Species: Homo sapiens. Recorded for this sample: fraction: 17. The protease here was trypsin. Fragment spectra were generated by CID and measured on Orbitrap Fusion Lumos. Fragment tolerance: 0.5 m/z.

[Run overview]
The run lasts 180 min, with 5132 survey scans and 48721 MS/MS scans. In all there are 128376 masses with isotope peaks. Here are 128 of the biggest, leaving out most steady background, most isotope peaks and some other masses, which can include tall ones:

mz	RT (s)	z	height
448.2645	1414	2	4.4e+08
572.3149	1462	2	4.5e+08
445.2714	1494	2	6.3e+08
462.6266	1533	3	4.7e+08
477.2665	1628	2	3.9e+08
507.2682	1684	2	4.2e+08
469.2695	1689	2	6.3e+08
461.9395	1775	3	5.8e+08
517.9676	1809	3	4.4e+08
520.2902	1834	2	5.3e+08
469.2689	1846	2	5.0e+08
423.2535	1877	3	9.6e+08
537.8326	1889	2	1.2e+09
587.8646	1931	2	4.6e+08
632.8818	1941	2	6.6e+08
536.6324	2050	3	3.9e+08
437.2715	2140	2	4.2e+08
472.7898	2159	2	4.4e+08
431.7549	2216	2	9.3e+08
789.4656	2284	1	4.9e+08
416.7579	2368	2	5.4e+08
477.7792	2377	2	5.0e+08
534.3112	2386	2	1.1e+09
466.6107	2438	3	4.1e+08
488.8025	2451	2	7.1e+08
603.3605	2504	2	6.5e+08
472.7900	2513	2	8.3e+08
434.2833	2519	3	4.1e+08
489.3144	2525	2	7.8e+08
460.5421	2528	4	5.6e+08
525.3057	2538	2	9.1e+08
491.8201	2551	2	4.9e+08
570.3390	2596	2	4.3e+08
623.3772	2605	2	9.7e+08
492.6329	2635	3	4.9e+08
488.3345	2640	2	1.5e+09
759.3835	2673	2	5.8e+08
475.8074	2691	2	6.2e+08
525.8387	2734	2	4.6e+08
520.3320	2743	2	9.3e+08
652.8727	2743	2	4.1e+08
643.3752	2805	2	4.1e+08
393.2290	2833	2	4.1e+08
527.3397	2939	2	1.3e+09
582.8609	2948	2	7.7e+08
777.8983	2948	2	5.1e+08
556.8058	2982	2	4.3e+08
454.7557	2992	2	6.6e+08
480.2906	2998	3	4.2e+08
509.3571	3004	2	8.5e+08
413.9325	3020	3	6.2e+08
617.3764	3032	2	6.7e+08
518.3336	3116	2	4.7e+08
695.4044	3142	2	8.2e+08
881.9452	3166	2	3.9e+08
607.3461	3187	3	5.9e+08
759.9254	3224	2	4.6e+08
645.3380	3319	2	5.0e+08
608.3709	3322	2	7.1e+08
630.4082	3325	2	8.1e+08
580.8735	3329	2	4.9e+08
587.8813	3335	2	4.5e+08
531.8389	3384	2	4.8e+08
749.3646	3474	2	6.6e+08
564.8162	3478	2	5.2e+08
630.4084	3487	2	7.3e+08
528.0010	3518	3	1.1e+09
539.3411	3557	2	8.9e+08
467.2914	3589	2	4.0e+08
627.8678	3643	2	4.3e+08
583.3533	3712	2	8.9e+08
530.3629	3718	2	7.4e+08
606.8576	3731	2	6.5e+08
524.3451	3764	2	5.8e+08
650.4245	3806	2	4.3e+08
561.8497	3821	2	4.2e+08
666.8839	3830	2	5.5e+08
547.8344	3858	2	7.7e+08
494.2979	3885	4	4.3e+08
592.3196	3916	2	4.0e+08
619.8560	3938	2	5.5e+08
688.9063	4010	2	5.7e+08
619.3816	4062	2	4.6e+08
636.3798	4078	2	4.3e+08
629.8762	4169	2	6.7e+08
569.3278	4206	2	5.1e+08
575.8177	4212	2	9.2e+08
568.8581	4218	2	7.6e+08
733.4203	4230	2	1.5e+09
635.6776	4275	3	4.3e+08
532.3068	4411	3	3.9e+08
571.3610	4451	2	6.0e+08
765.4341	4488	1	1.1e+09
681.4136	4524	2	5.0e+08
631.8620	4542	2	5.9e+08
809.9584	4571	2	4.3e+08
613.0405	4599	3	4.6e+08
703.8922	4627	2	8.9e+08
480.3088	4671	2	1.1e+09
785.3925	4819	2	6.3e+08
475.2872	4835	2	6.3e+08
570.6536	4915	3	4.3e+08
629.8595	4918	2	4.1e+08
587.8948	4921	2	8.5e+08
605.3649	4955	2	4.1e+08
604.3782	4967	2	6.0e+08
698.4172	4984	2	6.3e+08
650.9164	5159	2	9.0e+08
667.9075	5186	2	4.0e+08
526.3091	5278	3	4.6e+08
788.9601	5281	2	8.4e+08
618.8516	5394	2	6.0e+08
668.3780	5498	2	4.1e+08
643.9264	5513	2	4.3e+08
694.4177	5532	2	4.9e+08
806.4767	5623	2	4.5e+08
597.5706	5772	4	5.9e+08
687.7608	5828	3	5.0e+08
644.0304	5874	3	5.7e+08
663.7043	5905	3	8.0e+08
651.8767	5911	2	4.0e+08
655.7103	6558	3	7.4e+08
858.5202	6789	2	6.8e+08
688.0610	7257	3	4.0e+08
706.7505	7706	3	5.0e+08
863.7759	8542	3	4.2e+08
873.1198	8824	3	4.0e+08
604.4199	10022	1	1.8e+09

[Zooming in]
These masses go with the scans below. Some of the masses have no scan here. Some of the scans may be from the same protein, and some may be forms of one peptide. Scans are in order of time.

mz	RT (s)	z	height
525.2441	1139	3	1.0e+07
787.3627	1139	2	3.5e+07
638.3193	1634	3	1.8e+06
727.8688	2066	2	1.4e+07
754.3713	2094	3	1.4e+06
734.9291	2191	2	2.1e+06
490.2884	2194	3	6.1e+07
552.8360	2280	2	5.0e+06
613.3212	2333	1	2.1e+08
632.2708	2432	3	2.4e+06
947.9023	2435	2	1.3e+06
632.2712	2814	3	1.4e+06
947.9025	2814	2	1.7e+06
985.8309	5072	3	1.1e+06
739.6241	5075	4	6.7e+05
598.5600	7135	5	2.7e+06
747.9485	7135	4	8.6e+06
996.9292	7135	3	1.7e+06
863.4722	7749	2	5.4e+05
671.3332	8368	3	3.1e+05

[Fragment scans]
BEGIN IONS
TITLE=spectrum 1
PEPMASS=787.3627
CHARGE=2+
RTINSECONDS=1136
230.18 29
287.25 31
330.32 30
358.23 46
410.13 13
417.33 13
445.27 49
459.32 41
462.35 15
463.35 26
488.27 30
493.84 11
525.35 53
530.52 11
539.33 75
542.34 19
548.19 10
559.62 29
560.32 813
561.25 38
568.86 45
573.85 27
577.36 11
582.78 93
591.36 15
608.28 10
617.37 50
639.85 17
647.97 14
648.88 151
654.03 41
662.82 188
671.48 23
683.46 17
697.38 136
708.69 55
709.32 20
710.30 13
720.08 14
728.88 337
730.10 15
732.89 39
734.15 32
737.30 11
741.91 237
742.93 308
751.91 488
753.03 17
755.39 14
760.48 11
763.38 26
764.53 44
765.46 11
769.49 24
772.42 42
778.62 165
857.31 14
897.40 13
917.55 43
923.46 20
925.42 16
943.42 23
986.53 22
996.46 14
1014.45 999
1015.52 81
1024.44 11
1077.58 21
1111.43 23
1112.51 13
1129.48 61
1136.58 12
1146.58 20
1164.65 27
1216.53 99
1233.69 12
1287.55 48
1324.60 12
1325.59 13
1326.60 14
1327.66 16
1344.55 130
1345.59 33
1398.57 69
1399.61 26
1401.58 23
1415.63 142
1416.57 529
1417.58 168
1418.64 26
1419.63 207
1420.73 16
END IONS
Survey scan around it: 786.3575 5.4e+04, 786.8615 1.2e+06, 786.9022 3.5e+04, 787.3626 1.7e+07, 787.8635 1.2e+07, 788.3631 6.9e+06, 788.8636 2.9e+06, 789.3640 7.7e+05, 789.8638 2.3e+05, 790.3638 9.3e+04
Peak identities:
- 410.13: y3
- 1014.45: y6
- 1129.48: y7
- 1216.53: y8
- 1287.55: y9
- 287.25: b1
- 358.23: b2
- 445.27: b3
- 560.32: b4
- 917.55: b5
- 1077.58: b6
- 1164.65: b7
- 582.78: b7^2
- 662.82: b8^2
- 742.93: b9^2
- 1111.43: y7-H2O
- 1146.58: b7-H2O
- 330.32: a2
- 778.62: p-H2O^2
- 561.25: b4 iso1
- 1015.52: y6 iso1
Top candidate: [TMT6plex]-GASDK[TMT6plex]C[Carbamidomethyl]SC[Carbamidomethyl]C[Carbamidomethyl]A
Reliability: 99%
Source protein: Metallothionein-2 (MT2A, P02795)

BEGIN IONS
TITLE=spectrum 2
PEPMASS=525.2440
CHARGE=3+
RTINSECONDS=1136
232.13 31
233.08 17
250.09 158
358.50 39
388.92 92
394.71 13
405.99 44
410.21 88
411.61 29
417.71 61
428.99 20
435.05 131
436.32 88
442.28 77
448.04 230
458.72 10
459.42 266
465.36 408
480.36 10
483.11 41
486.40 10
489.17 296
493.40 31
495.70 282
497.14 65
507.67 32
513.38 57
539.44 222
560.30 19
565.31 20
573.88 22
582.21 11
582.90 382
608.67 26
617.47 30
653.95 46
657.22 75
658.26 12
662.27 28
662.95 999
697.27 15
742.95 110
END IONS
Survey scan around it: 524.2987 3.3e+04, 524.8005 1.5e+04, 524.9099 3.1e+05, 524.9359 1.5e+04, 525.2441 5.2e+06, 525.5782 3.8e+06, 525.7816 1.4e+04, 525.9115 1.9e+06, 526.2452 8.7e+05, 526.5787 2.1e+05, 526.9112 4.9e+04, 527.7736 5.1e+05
Same neutral mass as scan 1, at another charge and at about the same time. The peaks in common include that scan's b4, b7^2, b8^2, b9^2 and y3.
Peak identities:
- 250.09: y2
- 410.21: y3
- 497.14: y4
- 657.22: y5
- 507.67: y6^2
- 560.30: b4
- 459.42: b5^2
- 539.44: b6^2
- 582.90: b7^2
- 662.95: b8^2
- 742.95: b9^2
- 232.13: y2-H2O
- 573.88: b7-H2O^2
- 653.95: b8-H2O^2
- 658.26: y5 iso1
Top candidate: [TMT6plex]-GASDK[TMT6plex]C[Carbamidomethyl]SC[Carbamidomethyl]C[Carbamidomethyl]A
Reliability: 99%
Source protein: Metallothionein-2 (MT2A, P02795)

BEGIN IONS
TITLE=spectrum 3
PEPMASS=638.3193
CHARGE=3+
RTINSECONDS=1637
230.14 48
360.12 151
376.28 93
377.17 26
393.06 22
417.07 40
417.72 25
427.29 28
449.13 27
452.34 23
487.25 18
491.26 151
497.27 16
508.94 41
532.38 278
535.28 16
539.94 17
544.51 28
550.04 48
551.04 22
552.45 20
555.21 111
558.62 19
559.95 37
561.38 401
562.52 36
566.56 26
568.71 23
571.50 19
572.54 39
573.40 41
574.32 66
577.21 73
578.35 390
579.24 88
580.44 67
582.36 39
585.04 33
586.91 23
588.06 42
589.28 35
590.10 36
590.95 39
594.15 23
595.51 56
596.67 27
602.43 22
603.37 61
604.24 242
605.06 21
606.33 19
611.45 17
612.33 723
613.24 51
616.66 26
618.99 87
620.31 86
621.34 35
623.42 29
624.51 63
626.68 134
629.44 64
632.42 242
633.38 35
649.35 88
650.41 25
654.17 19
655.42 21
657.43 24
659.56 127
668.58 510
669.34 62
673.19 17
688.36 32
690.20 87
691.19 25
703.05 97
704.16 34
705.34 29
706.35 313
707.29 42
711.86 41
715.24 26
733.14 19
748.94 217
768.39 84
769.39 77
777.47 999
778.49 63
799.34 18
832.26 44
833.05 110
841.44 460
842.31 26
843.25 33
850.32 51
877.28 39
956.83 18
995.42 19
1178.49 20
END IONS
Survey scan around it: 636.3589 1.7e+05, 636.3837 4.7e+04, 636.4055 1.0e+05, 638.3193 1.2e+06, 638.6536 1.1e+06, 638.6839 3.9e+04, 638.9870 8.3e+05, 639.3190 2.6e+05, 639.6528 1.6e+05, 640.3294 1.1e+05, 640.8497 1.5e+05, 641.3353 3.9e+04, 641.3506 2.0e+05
Peak identities:
- 376.28: y1
- 491.26: y2
- 578.35: y3
- 649.35: y4
- 706.35: y5
- 532.38: y6^2
- 612.33: y7^2
- 748.94: y9^2
- 777.47: y10^2
- 841.44: y11^2
- 561.38: y11^3
- 360.12: b3
- 417.07: b4
- 577.21: b5
- 690.20: b6
- 850.32: b7
- 604.24: b8^2
- 668.58: b10^2
- 711.86: b11^2
- 688.36: y5-H2O
- 768.39: y10-H2O^2
- 703.05: b11-H2O^2
- 377.17: y1 iso1
- 579.24: y3 iso1
- 650.41: y4 iso1
- 691.19: b6 iso1
- 707.29: y5 iso1
Top candidate: C[Carbamidomethyl]AQGC[Carbamidomethyl]IC[Carbamidomethyl]K[TMT6plex]GASDK[TMT6plex]
Reliability: 99%
Source protein: Metallothionein-2 (MT2A, P02795)

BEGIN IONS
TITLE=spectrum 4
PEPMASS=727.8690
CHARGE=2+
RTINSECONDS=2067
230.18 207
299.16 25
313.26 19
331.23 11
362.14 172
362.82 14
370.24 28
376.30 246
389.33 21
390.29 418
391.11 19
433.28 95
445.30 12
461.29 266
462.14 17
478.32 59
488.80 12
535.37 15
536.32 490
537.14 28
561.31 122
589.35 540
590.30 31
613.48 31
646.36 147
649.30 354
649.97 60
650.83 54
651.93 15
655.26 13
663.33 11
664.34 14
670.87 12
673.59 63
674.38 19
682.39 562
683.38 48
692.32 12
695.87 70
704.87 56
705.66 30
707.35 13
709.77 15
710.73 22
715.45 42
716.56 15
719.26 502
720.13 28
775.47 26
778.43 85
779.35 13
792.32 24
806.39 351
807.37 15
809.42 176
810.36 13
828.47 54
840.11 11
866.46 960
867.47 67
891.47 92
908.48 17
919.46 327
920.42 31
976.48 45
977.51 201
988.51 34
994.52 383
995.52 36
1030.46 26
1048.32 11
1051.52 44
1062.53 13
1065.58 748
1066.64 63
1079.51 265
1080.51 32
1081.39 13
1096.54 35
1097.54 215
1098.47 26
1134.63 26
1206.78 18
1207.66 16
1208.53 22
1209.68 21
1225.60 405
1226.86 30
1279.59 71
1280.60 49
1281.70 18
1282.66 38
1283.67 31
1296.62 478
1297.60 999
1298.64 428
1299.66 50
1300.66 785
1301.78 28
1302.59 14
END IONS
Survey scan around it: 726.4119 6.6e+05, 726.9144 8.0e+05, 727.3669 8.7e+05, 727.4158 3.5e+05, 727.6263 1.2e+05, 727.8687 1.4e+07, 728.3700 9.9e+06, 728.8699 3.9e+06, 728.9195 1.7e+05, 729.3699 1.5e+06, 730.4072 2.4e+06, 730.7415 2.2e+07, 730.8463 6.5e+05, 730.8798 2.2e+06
Peak identities:
- 376.30: y1
- 536.32: y2
- 649.30: y3
- 809.42: y4
- 866.46: y5
- 994.52: y6
- 1065.58: y7
- 390.29: b1
- 461.29: b2
- 589.35: b3
- 646.36: b4
- 806.39: b5
- 919.46: b6
- 1079.51: b7
- 792.32: y4-NH3
- 976.48: y6-H2O
- 977.51: y6-NH3
- 362.14: a1
- 433.28: a2
- 561.31: a3
- 778.43: a5
- 891.47: a6
- 1051.52: a7
- 719.26: p-H2O^2
- 391.11: b1 iso1
- 462.14: b2 iso1
- 537.14: y2 iso1
- 590.30: b3 iso1
- 807.37: b5 iso1
- 810.36: y4 iso1
- 867.47: y5 iso1
- 920.42: b6 iso1
- 995.52: y6 iso1
- 1066.64: y7 iso1
- 1080.51: b7 iso1
Top candidate: [TMT6plex]-C[Carbamidomethyl]AQGC[Carbamidomethyl]IC[Carbamidomethyl]K[TMT6plex]
Reliability: 99%
Source protein: Metallothionein-2 (MT2A, P02795) (or a close relative)

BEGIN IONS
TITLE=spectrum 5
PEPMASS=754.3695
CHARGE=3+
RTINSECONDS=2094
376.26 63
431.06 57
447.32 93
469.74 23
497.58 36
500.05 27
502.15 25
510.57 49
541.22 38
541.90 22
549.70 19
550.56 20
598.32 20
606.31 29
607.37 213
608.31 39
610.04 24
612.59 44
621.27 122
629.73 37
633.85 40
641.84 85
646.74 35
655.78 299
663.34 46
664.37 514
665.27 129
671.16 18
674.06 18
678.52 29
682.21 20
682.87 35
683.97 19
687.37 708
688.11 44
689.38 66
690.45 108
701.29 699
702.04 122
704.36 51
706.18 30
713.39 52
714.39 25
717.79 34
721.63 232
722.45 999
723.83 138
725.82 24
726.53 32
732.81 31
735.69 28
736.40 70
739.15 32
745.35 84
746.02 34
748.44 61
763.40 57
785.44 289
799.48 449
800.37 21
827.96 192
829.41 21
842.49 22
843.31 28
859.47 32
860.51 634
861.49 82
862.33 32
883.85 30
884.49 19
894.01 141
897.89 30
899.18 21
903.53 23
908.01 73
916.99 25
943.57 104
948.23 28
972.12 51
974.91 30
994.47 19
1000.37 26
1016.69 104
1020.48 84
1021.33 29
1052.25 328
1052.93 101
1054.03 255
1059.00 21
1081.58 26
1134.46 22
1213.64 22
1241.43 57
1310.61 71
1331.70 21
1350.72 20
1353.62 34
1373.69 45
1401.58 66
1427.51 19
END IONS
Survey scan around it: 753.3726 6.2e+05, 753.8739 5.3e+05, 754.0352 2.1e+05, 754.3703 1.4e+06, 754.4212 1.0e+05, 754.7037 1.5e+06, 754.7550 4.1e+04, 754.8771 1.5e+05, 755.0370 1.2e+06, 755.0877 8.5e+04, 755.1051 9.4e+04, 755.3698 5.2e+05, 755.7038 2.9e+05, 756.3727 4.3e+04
Peak identities:
- 376.26: y1
- 447.32: y2
- 607.37: y3
- 664.37: y4
- 763.40: y5
- 860.51: y6
- 1020.48: y7
- 1427.51: y10
- 994.47: b4
- 1081.58: b5
- 621.27: b6^2
- 1401.58: b7
- 701.29: b7^2
- 799.48: b9^2
- 827.96: b10^2
- 908.01: b11^2
- 943.57: b12^2
- 745.35: y5-H2O
- 785.44: y11-H2O^2
- 608.31: y3 iso1
- 665.27: y4 iso1
- 861.49: y6 iso1
- 1021.33: y7 iso1
Top candidate: [TMT6plex]-K[TMT6plex]SC[Carbamidomethyl]C[Carbamidomethyl]SC[Carbamidomethyl]C[Carbamidomethyl]PVGC[Carbamidomethyl]AK[TMT6plex]
Reliability: 99%
Source protein: Metallothionein-2 (MT2A, P02795) (or a close relative)

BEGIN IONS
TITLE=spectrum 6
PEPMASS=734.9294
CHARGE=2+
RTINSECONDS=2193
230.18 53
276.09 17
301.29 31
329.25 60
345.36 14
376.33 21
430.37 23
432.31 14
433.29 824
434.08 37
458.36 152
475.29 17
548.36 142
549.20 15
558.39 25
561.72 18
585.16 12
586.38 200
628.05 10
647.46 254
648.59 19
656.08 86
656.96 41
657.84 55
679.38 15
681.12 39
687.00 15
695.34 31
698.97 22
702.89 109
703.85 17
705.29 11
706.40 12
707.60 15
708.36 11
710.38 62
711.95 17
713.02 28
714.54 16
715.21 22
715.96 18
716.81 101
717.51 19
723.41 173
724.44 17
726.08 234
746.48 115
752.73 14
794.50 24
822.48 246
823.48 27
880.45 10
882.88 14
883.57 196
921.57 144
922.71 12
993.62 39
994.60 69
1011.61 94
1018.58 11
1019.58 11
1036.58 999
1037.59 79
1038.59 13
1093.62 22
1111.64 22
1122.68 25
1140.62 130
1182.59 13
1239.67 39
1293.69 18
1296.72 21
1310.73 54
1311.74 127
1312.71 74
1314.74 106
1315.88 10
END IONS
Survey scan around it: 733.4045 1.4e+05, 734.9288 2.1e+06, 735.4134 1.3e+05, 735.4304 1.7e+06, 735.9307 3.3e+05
Peak identities:
- 376.33: y1
- 433.29: y2
- 548.36: y3
- 647.46: y4
- 746.48: y5
- 883.57: y6
- 1011.61: y7
- 1140.62: y8
- 329.25: b1
- 458.36: b2
- 586.38: b3
- 723.41: b4
- 822.48: b5
- 921.57: b6
- 1036.58: b7
- 1093.62: b8
- 993.62: y7-H2O
- 994.60: y7-NH3
- 1122.68: y8-H2O
- 301.29: a1
- 430.37: a2
- 558.39: a3
- 695.34: a4
- 794.50: a5
- 726.08: p-H2O^2
- 549.20: y3 iso1
- 648.59: y4 iso1
- 724.44: b4 iso1
- 823.48: b5 iso1
- 922.71: b6 iso1
- 1037.59: b7 iso1
Top candidate: [TMT6plex]-VEQHVVDGK[TMT6plex]
Reliability: 99%
Source protein: RNA-splicing ligase RtcB homolog (RTCB, Q9Y3I0)

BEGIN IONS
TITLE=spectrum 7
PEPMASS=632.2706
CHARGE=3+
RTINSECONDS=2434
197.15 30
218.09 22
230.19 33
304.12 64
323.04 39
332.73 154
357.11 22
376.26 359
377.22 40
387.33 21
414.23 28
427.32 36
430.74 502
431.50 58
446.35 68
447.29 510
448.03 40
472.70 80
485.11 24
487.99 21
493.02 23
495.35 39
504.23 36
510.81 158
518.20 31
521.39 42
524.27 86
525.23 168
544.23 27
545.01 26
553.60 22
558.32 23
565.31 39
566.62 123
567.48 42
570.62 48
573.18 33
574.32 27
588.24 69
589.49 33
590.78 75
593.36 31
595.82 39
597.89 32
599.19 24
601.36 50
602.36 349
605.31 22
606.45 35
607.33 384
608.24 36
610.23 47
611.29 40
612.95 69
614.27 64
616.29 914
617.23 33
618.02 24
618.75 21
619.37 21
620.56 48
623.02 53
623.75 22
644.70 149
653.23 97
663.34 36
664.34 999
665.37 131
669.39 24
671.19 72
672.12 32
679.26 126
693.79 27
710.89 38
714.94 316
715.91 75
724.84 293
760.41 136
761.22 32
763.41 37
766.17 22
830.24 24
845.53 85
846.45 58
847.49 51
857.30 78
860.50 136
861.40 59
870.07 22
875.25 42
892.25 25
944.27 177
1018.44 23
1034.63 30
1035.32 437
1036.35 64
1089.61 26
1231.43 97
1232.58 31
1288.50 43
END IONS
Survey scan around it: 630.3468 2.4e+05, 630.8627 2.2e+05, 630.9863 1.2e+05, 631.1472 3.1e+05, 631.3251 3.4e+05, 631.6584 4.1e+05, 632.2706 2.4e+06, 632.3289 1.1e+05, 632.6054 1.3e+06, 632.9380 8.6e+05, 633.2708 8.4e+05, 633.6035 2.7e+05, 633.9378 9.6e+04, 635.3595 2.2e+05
Compared with scan 5, the neutral mass is about 366.30 Da lighter. The peaks in common include scan 5's y1, y2, y3, y4, y5 and y6. Moved by the same mass, divided by the ion's charge: scan 5's b7 to 1035.32 (b6 here), b9^2 to 616.29 (b8^2 here), b10^2 to 644.70 (b9^2 here), b11^2 to 724.84 (b10^2 here), b12^2 to 760.41 (b11^2 here).
Peak identities:
- 376.26: y1
- 447.29: y2
- 607.33: y3
- 664.34: y4
- 332.73: y4^2
- 763.41: y5
- 860.50: y6
- 430.74: y6^2
- 510.81: y7^2
- 590.78: y8^2
- 875.25: b5
- 1035.32: b6
- 566.62: b7^2
- 1231.43: b8
- 616.29: b8^2
- 1288.50: b9
- 644.70: b9^2
- 724.84: b10^2
- 760.41: b11^2
- 610.23: b3-H2O
- 857.30: b5-H2O
- 377.22: y1 iso1
- 608.24: y3 iso1
- 665.37: y4 iso1
- 861.40: y6 iso1
- 1036.35: b6 iso1
- 1232.58: b8 iso1
Top candidate: [TMT6plex]-SC[Trioxidation]C[Carbamidomethyl]SC[Carbamidomethyl]C[Carbamidomethyl]PVGC[Carbamidomethyl]AK[TMT6plex]
Reliability: 85%
Source protein: Metallothionein-2 (MT2A, P02795) (or a close relative)

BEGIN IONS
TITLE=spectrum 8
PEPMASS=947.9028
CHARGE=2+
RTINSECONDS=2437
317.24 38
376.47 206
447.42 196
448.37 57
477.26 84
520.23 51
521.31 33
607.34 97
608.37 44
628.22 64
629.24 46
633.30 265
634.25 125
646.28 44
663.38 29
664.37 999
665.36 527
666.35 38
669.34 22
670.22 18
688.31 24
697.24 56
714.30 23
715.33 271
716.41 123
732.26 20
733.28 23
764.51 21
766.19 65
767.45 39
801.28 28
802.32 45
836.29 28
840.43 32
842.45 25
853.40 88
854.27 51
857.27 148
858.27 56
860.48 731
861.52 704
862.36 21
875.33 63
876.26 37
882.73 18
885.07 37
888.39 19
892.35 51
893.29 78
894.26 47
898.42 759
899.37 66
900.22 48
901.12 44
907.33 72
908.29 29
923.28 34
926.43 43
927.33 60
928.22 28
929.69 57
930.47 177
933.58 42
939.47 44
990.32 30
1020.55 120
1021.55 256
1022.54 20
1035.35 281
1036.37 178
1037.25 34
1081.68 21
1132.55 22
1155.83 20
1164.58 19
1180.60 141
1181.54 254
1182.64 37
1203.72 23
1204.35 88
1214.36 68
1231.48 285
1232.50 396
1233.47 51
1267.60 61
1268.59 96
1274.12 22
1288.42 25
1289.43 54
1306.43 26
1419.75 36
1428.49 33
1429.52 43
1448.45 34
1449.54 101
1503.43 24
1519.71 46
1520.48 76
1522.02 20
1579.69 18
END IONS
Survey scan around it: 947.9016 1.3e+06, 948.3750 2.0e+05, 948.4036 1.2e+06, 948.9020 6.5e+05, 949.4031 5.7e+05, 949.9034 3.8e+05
Same neutral mass as scan 7, at another charge and at about the same time. A modification may sit on another residue here, which would move the fragments between the two sites. The peaks in common include scan 7's b6, b8, b9, y1, y2, y3, y4 and y6.
Peak identities:
- 376.47: y1
- 447.42: y2
- 607.34: y3
- 664.37: y4
- 860.48: y6
- 1020.55: y7
- 1180.60: y8
- 1267.60: y9
- 317.24: b1
- 477.26: b2
- 628.22: b3
- 715.33: b4
- 875.33: b5
- 1035.35: b6
- 1132.55: b7
- 1231.48: b8
- 1288.42: b9
- 1448.45: b10
- 1519.71: b11
- 697.24: b4-H2O
- 857.27: b5-H2O
- 448.37: y2 iso1
- 608.37: y3 iso1
- 665.36: y4 iso1
- 716.41: b4 iso1
- 858.27: b5-H2O iso1
- 876.26: b5 iso1
- 1036.37: b6 iso1
Top candidate: [TMT6plex]-SC[Carbamidomethyl]C[Trioxidation]SC[Carbamidomethyl]C[Carbamidomethyl]PVGC[Carbamidomethyl]AK[TMT6plex]
Reliability: 90%
Source protein: Metallothionein-2 (MT2A, P02795) (or a close relative)

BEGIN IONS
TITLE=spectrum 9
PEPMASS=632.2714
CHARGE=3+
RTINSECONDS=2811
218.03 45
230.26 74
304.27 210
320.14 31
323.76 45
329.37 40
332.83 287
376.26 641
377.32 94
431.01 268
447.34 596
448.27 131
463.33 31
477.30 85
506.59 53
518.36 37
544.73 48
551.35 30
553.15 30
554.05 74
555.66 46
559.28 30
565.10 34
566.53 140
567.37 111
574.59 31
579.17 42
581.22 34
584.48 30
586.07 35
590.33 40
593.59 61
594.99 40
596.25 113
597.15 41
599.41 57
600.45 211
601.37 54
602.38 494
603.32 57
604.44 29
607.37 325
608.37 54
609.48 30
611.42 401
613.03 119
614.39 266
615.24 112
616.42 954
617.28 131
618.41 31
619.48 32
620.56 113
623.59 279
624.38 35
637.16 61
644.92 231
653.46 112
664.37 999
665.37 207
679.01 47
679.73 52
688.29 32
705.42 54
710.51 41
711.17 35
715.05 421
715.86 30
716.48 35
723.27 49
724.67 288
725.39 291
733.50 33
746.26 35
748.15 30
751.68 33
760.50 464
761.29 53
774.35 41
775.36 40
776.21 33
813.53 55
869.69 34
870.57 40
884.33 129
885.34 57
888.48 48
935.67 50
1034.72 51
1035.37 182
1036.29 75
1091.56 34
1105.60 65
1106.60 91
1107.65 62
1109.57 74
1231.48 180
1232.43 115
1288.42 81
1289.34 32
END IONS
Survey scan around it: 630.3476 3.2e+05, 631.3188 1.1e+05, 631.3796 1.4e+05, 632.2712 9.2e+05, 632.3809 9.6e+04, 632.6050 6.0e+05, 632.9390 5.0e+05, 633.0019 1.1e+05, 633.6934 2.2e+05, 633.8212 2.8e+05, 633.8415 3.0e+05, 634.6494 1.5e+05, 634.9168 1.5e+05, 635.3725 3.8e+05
The same neutral mass as scan 8, in a different charge state, but 6 min later. A modification may sit on another residue here, which would move the fragments between the two sites. The peaks in common include scan 8's b2, b6, b8, b9, y1, y2, y3 and y4.
Peak identities:
- 376.26: y1
- 447.34: y2
- 607.37: y3
- 304.27: y3^2
- 664.37: y4
- 332.83: y4^2
- 431.01: y6^2
- 477.30: b2
- 884.33: b5
- 1035.37: b6
- 566.53: b7^2
- 1231.48: b8
- 616.42: b8^2
- 1288.42: b9
- 644.92: b9^2
- 724.67: b10^2
- 760.50: b11^2
- 590.33: y3-NH3
- 377.32: y1 iso1
- 448.27: y2 iso1
- 608.37: y3 iso1
- 665.37: y4 iso1
- 885.34: b5 iso1
- 1036.29: b6 iso1
- 1232.43: b8 iso1
- 1289.34: b9 iso1
Top candidate: [TMT6plex]-SC[Carbamidomethyl]C[Carbamidomethyl]SC[Carbamidomethyl]C[Trioxidation]PVGC[Carbamidomethyl]AK[TMT6plex]
Reliability: 90%
Source protein: Metallothionein-2 (MT2A, P02795) (or a close relative)

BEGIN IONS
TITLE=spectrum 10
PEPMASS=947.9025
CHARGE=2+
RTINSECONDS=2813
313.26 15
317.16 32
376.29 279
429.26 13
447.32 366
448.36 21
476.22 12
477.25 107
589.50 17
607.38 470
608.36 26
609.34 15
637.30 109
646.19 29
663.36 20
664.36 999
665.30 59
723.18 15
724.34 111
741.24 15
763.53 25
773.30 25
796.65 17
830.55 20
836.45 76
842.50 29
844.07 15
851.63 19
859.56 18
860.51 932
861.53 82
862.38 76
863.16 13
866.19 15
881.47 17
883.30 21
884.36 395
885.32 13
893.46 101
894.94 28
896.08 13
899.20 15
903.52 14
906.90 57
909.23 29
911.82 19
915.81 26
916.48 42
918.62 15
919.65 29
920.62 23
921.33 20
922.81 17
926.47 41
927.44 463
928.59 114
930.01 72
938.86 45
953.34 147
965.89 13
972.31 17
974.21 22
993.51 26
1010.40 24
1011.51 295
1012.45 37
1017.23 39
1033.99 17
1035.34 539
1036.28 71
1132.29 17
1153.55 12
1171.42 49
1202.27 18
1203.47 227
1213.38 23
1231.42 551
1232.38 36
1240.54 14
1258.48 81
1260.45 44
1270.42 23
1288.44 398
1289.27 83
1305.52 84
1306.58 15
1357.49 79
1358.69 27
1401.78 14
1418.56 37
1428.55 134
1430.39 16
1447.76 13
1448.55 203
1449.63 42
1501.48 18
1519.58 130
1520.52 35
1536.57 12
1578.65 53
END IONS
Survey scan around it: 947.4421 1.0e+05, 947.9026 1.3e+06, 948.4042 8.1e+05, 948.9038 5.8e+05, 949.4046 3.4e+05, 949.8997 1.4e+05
The same neutral mass as scan 7, at another charge, but 6 min later. A modification may sit on another residue here, which would move the fragments between the two sites. Shared peaks include scan 7's b8, b9, y1, y2, y3, y4, y5 and y6.
Peak identities:
- 376.29: y1
- 447.32: y2
- 607.38: y3
- 664.36: y4
- 763.53: y5
- 860.51: y6
- 1011.51: y7
- 1171.42: y8
- 1258.48: y9
- 1418.56: y10
- 1578.65: y11
- 317.16: b1
- 477.25: b2
- 637.30: b3
- 724.34: b4
- 884.36: b5
- 1035.34: b6
- 1231.42: b8
- 1288.44: b9
- 1448.55: b10
- 1519.58: b11
- 842.50: y6-H2O
- 993.51: y7-H2O
- 1213.38: b8-H2O
- 1270.42: b9-H2O
- 1203.47: a8
- 1260.45: a9
- 938.86: p-H2O^2
- 448.36: y2 iso1
- 608.36: y3 iso1
- 665.30: y4 iso1
- 861.53: y6 iso1
- 885.32: b5 iso1
- 1012.45: y7 iso1
- 1036.28: b6 iso1
- 1232.38: b8 iso1
- 1289.27: b9 iso1
- 1449.63: b10 iso1
- 1520.52: b11 iso1
Top candidate: [TMT6plex]-SC[Carbamidomethyl]C[Carbamidomethyl]SC[Carbamidomethyl]C[Trioxidation]PVGC[Carbamidomethyl]AK[TMT6plex]
Reliability: 90%
Source protein: Metallothionein-2 (MT2A, P02795) (or a close relative)

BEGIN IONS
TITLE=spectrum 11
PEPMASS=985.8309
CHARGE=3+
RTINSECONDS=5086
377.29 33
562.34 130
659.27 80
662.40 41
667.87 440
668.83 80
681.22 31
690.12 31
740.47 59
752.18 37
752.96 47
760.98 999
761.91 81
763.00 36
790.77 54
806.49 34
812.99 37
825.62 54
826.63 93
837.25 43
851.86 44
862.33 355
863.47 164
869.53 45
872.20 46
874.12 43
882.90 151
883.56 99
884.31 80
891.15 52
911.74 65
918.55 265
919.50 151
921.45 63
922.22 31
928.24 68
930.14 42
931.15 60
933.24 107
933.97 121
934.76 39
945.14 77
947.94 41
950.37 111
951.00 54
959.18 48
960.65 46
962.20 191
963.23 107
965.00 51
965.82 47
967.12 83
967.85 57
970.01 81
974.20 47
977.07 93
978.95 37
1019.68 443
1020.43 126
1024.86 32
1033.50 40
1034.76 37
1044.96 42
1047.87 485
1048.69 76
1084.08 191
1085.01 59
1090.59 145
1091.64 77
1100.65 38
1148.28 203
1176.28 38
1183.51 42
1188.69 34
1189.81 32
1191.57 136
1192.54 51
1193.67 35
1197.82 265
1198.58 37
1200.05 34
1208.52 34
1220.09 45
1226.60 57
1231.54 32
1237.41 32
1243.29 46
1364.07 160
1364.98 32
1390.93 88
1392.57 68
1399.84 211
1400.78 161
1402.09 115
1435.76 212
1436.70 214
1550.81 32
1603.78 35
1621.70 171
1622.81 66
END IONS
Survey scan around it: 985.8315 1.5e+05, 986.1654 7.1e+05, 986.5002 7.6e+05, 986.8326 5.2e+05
Peak identities:
- 562.34: y2
- 918.55: y5
- 1033.50: y6
- 1090.59: y7
- 1191.57: y8
- 1435.76: y10
- 1550.81: y11
- 1621.70: y12
- 1047.87: y14^2
- 862.33: b5
- 667.87: b7^2
- 760.98: b9^2
- 826.63: b10^2
- 882.90: b11^2
- 962.20: b13^2
- 1019.68: b14^2
- 1084.08: b15^2
- 1148.28: b16^2
- 1197.82: b17^2
- 1603.78: y12-H2O
- 863.47: b5 iso1
- 919.50: y5 iso1
- 1091.64: y7 iso1
- 1192.54: y8 iso1
- 1436.70: y10 iso1
- 1622.81: y12 iso1
Top candidate: [TMT6plex]-C[Carbamidomethyl]QTQDK[TMT6plex]DADMLTGDEQVWK[TMT6plex]
Reliability: 99%
Source protein: Histone-lysine N-methyltransferase SMYD3 (SMYD3, Q9H7B4)

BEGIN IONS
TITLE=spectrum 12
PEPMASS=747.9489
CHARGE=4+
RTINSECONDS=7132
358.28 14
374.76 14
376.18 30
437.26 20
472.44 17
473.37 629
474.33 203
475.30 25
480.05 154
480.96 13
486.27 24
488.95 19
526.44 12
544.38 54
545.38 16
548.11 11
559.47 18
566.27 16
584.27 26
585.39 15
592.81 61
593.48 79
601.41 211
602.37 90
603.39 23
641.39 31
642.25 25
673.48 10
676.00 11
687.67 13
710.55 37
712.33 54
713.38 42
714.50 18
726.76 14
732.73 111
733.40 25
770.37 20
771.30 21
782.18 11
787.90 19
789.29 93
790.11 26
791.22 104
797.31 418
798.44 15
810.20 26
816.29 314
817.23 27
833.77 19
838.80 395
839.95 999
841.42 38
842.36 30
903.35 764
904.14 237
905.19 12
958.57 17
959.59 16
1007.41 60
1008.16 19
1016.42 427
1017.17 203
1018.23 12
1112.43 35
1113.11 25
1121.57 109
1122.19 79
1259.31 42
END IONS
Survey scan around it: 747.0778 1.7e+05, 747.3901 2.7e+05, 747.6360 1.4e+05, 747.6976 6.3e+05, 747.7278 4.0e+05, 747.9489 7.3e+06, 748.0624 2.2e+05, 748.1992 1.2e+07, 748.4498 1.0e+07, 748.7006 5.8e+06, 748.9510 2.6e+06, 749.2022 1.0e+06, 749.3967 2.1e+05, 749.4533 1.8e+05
Peak identities:
- 376.18: y1
- 473.37: y2
- 544.38: y3
- 601.41: y4
- 480.05: y7^2
- 732.73: b9^2
- 789.29: b10^2
- 838.80: b11^2
- 903.35: b12^2
- 1016.42: b14^2
- 1121.57: b16^2
- 474.33: y2 iso1
- 545.38: y3 iso1
- 602.37: y4 iso1
Top candidate: [TMT6plex]-APIPQK[TMT6plex]QEILVEPEPLFGAPK[TMT6plex]
Reliability: 99%
Source protein: UBX domain-containing protein 7 (UBXN7, O94888)

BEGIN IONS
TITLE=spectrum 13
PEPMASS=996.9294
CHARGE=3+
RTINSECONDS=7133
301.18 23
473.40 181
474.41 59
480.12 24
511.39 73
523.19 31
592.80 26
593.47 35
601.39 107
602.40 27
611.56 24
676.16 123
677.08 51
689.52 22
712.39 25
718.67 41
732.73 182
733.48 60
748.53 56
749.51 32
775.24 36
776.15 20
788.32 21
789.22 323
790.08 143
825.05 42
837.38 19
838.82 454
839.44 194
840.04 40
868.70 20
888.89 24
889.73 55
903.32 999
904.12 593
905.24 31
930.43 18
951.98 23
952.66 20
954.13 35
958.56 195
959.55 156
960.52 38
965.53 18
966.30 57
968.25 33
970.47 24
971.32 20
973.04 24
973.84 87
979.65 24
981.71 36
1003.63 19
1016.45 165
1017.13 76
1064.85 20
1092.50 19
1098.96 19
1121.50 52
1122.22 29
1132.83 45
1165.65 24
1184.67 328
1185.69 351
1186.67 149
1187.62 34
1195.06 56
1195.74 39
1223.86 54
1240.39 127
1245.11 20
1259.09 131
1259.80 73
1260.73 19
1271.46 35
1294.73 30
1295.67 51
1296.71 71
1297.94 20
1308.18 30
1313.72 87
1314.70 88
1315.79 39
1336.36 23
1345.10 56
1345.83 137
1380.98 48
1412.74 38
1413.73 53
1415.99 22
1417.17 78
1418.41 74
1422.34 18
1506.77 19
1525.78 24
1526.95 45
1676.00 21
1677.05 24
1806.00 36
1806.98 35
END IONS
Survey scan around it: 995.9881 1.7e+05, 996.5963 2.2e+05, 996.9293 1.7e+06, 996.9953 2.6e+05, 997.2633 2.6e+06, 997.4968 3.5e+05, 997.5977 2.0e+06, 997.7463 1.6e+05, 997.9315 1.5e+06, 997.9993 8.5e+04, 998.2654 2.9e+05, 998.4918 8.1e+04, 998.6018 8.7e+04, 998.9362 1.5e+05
Same neutral mass as scan 12, at another charge and at about the same time. Recurring here: scan 12's b9^2, b10^2, b11^2, b12^2, b14^2, y2 and y4.
Peak identities:
- 473.40: y2
- 601.39: y4
- 748.53: y5
- 958.56: y7
- 1184.67: y9
- 592.80: y9^2
- 1313.72: y10
- 1412.74: y11
- 1525.78: y12
- 301.18: b1
- 511.39: b3
- 676.16: b8^2
- 732.73: b9^2
- 789.22: b10^2
- 1676.00: b11
- 838.82: b11^2
- 903.32: b12^2
- 1016.45: b14^2
- 1259.09: b19^2
- 1295.67: y10-H2O
- 1185.69: b17-H2O^2
- 474.41: y2 iso1
- 602.40: y4 iso1
- 749.51: y5 iso1
- 1314.70: y10 iso1
- 1677.05: b11 iso1
Top candidate: [TMT6plex]-APIPQK[TMT6plex]QEILVEPEPLFGAPK[TMT6plex]
Reliability: 99%
Source protein: UBX domain-containing protein 7 (UBXN7, O94888)

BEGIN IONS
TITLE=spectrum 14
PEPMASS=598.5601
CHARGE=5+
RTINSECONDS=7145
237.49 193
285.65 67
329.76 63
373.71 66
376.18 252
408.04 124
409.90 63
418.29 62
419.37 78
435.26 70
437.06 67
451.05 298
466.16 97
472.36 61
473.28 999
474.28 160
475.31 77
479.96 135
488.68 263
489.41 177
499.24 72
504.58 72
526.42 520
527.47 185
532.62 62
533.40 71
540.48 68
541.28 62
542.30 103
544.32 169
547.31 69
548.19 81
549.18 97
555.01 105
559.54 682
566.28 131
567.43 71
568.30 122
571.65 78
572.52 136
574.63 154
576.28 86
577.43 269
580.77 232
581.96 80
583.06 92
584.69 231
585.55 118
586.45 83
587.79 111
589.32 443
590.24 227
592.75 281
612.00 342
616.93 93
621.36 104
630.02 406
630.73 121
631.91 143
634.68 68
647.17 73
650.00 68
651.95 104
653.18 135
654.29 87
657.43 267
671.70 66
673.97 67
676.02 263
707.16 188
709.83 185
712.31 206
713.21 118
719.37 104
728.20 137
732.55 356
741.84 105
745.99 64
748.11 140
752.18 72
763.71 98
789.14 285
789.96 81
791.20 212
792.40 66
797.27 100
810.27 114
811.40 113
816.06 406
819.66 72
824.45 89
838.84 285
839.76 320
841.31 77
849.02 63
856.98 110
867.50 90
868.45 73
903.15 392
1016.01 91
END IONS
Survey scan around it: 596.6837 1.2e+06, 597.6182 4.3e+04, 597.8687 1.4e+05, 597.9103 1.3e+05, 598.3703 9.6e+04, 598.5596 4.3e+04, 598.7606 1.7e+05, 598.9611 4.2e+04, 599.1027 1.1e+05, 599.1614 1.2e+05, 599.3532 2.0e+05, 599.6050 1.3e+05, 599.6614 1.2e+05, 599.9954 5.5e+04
The same neutral mass as scan 13, at another charge and at about the same time. The peaks in common include that scan's b8^2, b9^2, b10^2, b11^2, b12^2, b14^2 and y2.
Peak identities:
- 376.18: y1
- 473.28: y2
- 544.32: y3
- 479.96: y7^2
- 657.43: y10^2
- 707.16: y11^2
- 763.71: y12^2
- 676.02: b8^2
- 732.55: b9^2
- 789.14: b10^2
- 838.84: b11^2
- 903.15: b12^2
- 1016.01: b14^2
- 526.42: y3-H2O
- 474.28: y2 iso1
- 527.47: y3-H2O iso1
Top candidate: [TMT6plex]-APIPQK[TMT6plex]QEILVEPEPLFGAPK[TMT6plex]
Reliability: 99%
Source protein: UBX domain-containing protein 7 (UBXN7, O94888)

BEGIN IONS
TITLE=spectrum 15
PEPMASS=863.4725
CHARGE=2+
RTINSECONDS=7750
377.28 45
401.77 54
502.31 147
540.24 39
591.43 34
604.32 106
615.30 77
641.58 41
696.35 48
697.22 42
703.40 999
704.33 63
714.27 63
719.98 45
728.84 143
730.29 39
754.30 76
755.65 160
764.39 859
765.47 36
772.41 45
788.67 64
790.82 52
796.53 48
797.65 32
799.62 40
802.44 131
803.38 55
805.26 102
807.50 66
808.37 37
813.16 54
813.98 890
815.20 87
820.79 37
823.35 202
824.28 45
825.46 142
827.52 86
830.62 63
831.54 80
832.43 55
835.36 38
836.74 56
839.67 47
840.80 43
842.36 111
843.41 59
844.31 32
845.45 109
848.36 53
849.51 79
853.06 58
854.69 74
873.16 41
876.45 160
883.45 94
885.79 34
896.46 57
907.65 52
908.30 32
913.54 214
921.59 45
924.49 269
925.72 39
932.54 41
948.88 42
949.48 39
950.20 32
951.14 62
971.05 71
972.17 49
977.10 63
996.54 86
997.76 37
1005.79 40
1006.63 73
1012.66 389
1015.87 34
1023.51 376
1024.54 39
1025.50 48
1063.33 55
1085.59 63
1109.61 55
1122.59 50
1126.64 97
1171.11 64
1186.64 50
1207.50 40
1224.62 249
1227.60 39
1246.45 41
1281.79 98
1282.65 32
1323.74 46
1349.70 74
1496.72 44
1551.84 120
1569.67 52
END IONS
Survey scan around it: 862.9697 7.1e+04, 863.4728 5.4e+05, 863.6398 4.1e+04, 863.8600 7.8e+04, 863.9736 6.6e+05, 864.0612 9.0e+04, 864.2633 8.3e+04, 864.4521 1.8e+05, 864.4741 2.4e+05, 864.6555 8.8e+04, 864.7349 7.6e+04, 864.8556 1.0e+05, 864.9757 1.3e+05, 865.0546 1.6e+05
Peak identities:
- 502.31: y4
- 1085.59: y9
- 1186.64: y10
- 1349.70: y11
- 377.28: b1
- 540.24: b2
- 883.45: b5
- 996.54: b6
- 1109.61: b7
- 1224.62: b8
- 1323.74: b9
- 1551.84: b11
- 825.46: y7-H2O
Top candidate: [TMT6plex]-FYTNQLLDVLDR
Reliability: 90%
Source protein: Interferon regulatory factor 5 (IRF5, Q13568)

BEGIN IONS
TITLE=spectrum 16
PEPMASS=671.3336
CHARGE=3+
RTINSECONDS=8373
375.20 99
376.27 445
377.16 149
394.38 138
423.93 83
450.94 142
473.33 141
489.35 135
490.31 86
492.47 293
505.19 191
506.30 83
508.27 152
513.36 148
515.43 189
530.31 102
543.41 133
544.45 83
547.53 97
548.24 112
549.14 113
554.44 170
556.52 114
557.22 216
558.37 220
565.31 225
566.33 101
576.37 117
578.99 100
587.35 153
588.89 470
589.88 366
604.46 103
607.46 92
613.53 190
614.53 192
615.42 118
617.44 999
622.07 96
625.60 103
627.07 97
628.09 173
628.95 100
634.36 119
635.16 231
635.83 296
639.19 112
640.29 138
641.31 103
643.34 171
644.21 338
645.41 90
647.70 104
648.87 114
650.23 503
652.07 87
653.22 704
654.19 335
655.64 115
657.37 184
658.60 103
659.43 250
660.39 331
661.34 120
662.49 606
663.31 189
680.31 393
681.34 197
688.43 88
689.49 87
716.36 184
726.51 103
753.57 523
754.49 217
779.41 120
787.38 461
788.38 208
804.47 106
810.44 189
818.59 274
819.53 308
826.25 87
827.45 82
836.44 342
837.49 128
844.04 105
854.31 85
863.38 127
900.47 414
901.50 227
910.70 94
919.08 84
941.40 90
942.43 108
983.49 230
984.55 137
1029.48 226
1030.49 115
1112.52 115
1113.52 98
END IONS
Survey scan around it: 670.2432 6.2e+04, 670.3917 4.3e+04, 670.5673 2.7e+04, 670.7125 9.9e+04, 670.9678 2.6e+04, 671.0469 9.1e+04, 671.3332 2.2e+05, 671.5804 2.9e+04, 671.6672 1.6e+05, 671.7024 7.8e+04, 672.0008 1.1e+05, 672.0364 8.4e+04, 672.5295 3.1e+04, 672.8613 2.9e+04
Peak identities:
- 375.20: y3
- 565.31: y4
- 680.31: y5
- 779.41: y6
- 836.44: y7
- 983.49: y8
- 492.47: y8^2
- 1112.52: y9
- 613.53: y10^2
- 648.87: y11^2
- 587.35: b3
- 716.36: b4
- 787.38: b5
- 900.47: b6
- 1029.48: b7
- 515.43: b7^2
- 588.89: b8^2
- 617.44: b9^2
- 819.53: b12^2
- 566.33: y4 iso1
- 681.34: y5 iso1
- 788.38: b5 iso1
- 837.49: y7 iso1
- 901.50: b6 iso1
- 984.55: y8 iso1
- 1030.49: b7 iso1
- 1113.52: y9 iso1
Top candidate: [TMT6plex]-DLEEALEM[Oxidation]GVDW[Trp->Kynurenin]SLR
Reliability: 90%
Source protein: RNA-splicing ligase RtcB homolog (RTCB, Q9Y3I0)

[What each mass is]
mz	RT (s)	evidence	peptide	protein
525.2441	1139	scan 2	[TMT6plex]-GASDK[TMT6plex]C[Carbamidomethyl]SC[Carbamidomethyl]C[Carbamidomethyl]A	MT2A
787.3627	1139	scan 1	[TMT6plex]-GASDK[TMT6plex]C[Carbamidomethyl]SC[Carbamidomethyl]C[Carbamidomethyl]A	MT2A
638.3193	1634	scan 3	C[Carbamidomethyl]AQGC[Carbamidomethyl]IC[Carbamidomethyl]K[TMT6plex]GASDK[TMT6plex]	MT2A
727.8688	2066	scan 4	[TMT6plex]-C[Carbamidomethyl]AQGC[Carbamidomethyl]IC[Carbamidomethyl]K[TMT6plex]	MT2A (or a close relative)
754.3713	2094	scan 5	[TMT6plex]-K[TMT6plex]SC[Carbamidomethyl]C[Carbamidomethyl]SC[Carbamidomethyl]C[Carbamidomethyl]PVGC[Carbamidomethyl]AK[TMT6plex]	MT2A (or a close relative)
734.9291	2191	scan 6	[TMT6plex]-VEQHVVDGK[TMT6plex]	RTCB
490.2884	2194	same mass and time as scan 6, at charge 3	[TMT6plex]-VEQHVVDGK[TMT6plex]	RTCB
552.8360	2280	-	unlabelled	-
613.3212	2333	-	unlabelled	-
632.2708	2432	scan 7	[TMT6plex]-SC[Trioxidation]C[Carbamidomethyl]SC[Carbamidomethyl]C[Carbamidomethyl]PVGC[Carbamidomethyl]AK[TMT6plex]	MT2A (or a close relative)
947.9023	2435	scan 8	[TMT6plex]-SC[Carbamidomethyl]C[Trioxidation]SC[Carbamidomethyl]C[Carbamidomethyl]PVGC[Carbamidomethyl]AK[TMT6plex]	MT2A (or a close relative)
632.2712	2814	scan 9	[TMT6plex]-SC[Carbamidomethyl]C[Carbamidomethyl]SC[Carbamidomethyl]C[Trioxidation]PVGC[Carbamidomethyl]AK[TMT6plex]	MT2A (or a close relative)
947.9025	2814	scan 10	[TMT6plex]-SC[Carbamidomethyl]C[Carbamidomethyl]SC[Carbamidomethyl]C[Trioxidation]PVGC[Carbamidomethyl]AK[TMT6plex]	MT2A (or a close relative)
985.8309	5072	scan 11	[TMT6plex]-C[Carbamidomethyl]QTQDK[TMT6plex]DADMLTGDEQVWK[TMT6plex]	SMYD3
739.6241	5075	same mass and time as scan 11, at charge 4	[TMT6plex]-C[Carbamidomethyl]QTQDK[TMT6plex]DADMLTGDEQVWK[TMT6plex]	SMYD3
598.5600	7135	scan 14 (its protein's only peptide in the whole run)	[TMT6plex]-APIPQK[TMT6plex]QEILVEPEPLFGAPK[TMT6plex]	UBXN7 (rests on one peptide)
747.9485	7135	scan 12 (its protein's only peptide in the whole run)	[TMT6plex]-APIPQK[TMT6plex]QEILVEPEPLFGAPK[TMT6plex]	UBXN7 (rests on one peptide)
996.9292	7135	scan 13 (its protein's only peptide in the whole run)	[TMT6plex]-APIPQK[TMT6plex]QEILVEPEPLFGAPK[TMT6plex]	UBXN7 (rests on one peptide)
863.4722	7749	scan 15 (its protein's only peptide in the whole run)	[TMT6plex]-FYTNQLLDVLDR	IRF5 (rests on one peptide)
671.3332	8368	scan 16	[TMT6plex]-DLEEALEM[Oxidation]GVDW[Trp->Kynurenin]SLR	RTCB

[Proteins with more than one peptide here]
- Scans 1, 2, 3, 4, 5, 7, 8, 9 and 10: 5 peptides of Metallothionein-2 (MT2A, P02795). These scans cover residues 31-61 of its 61 residues. 3 of the peptides could also come from a close relative.
- Scans 6 and 16: 2 peptides of RNA-splicing ligase RtcB homolog (RTCB, Q9Y3I0). These scans cover residues 167-181 and 358-366 of its 505 residues.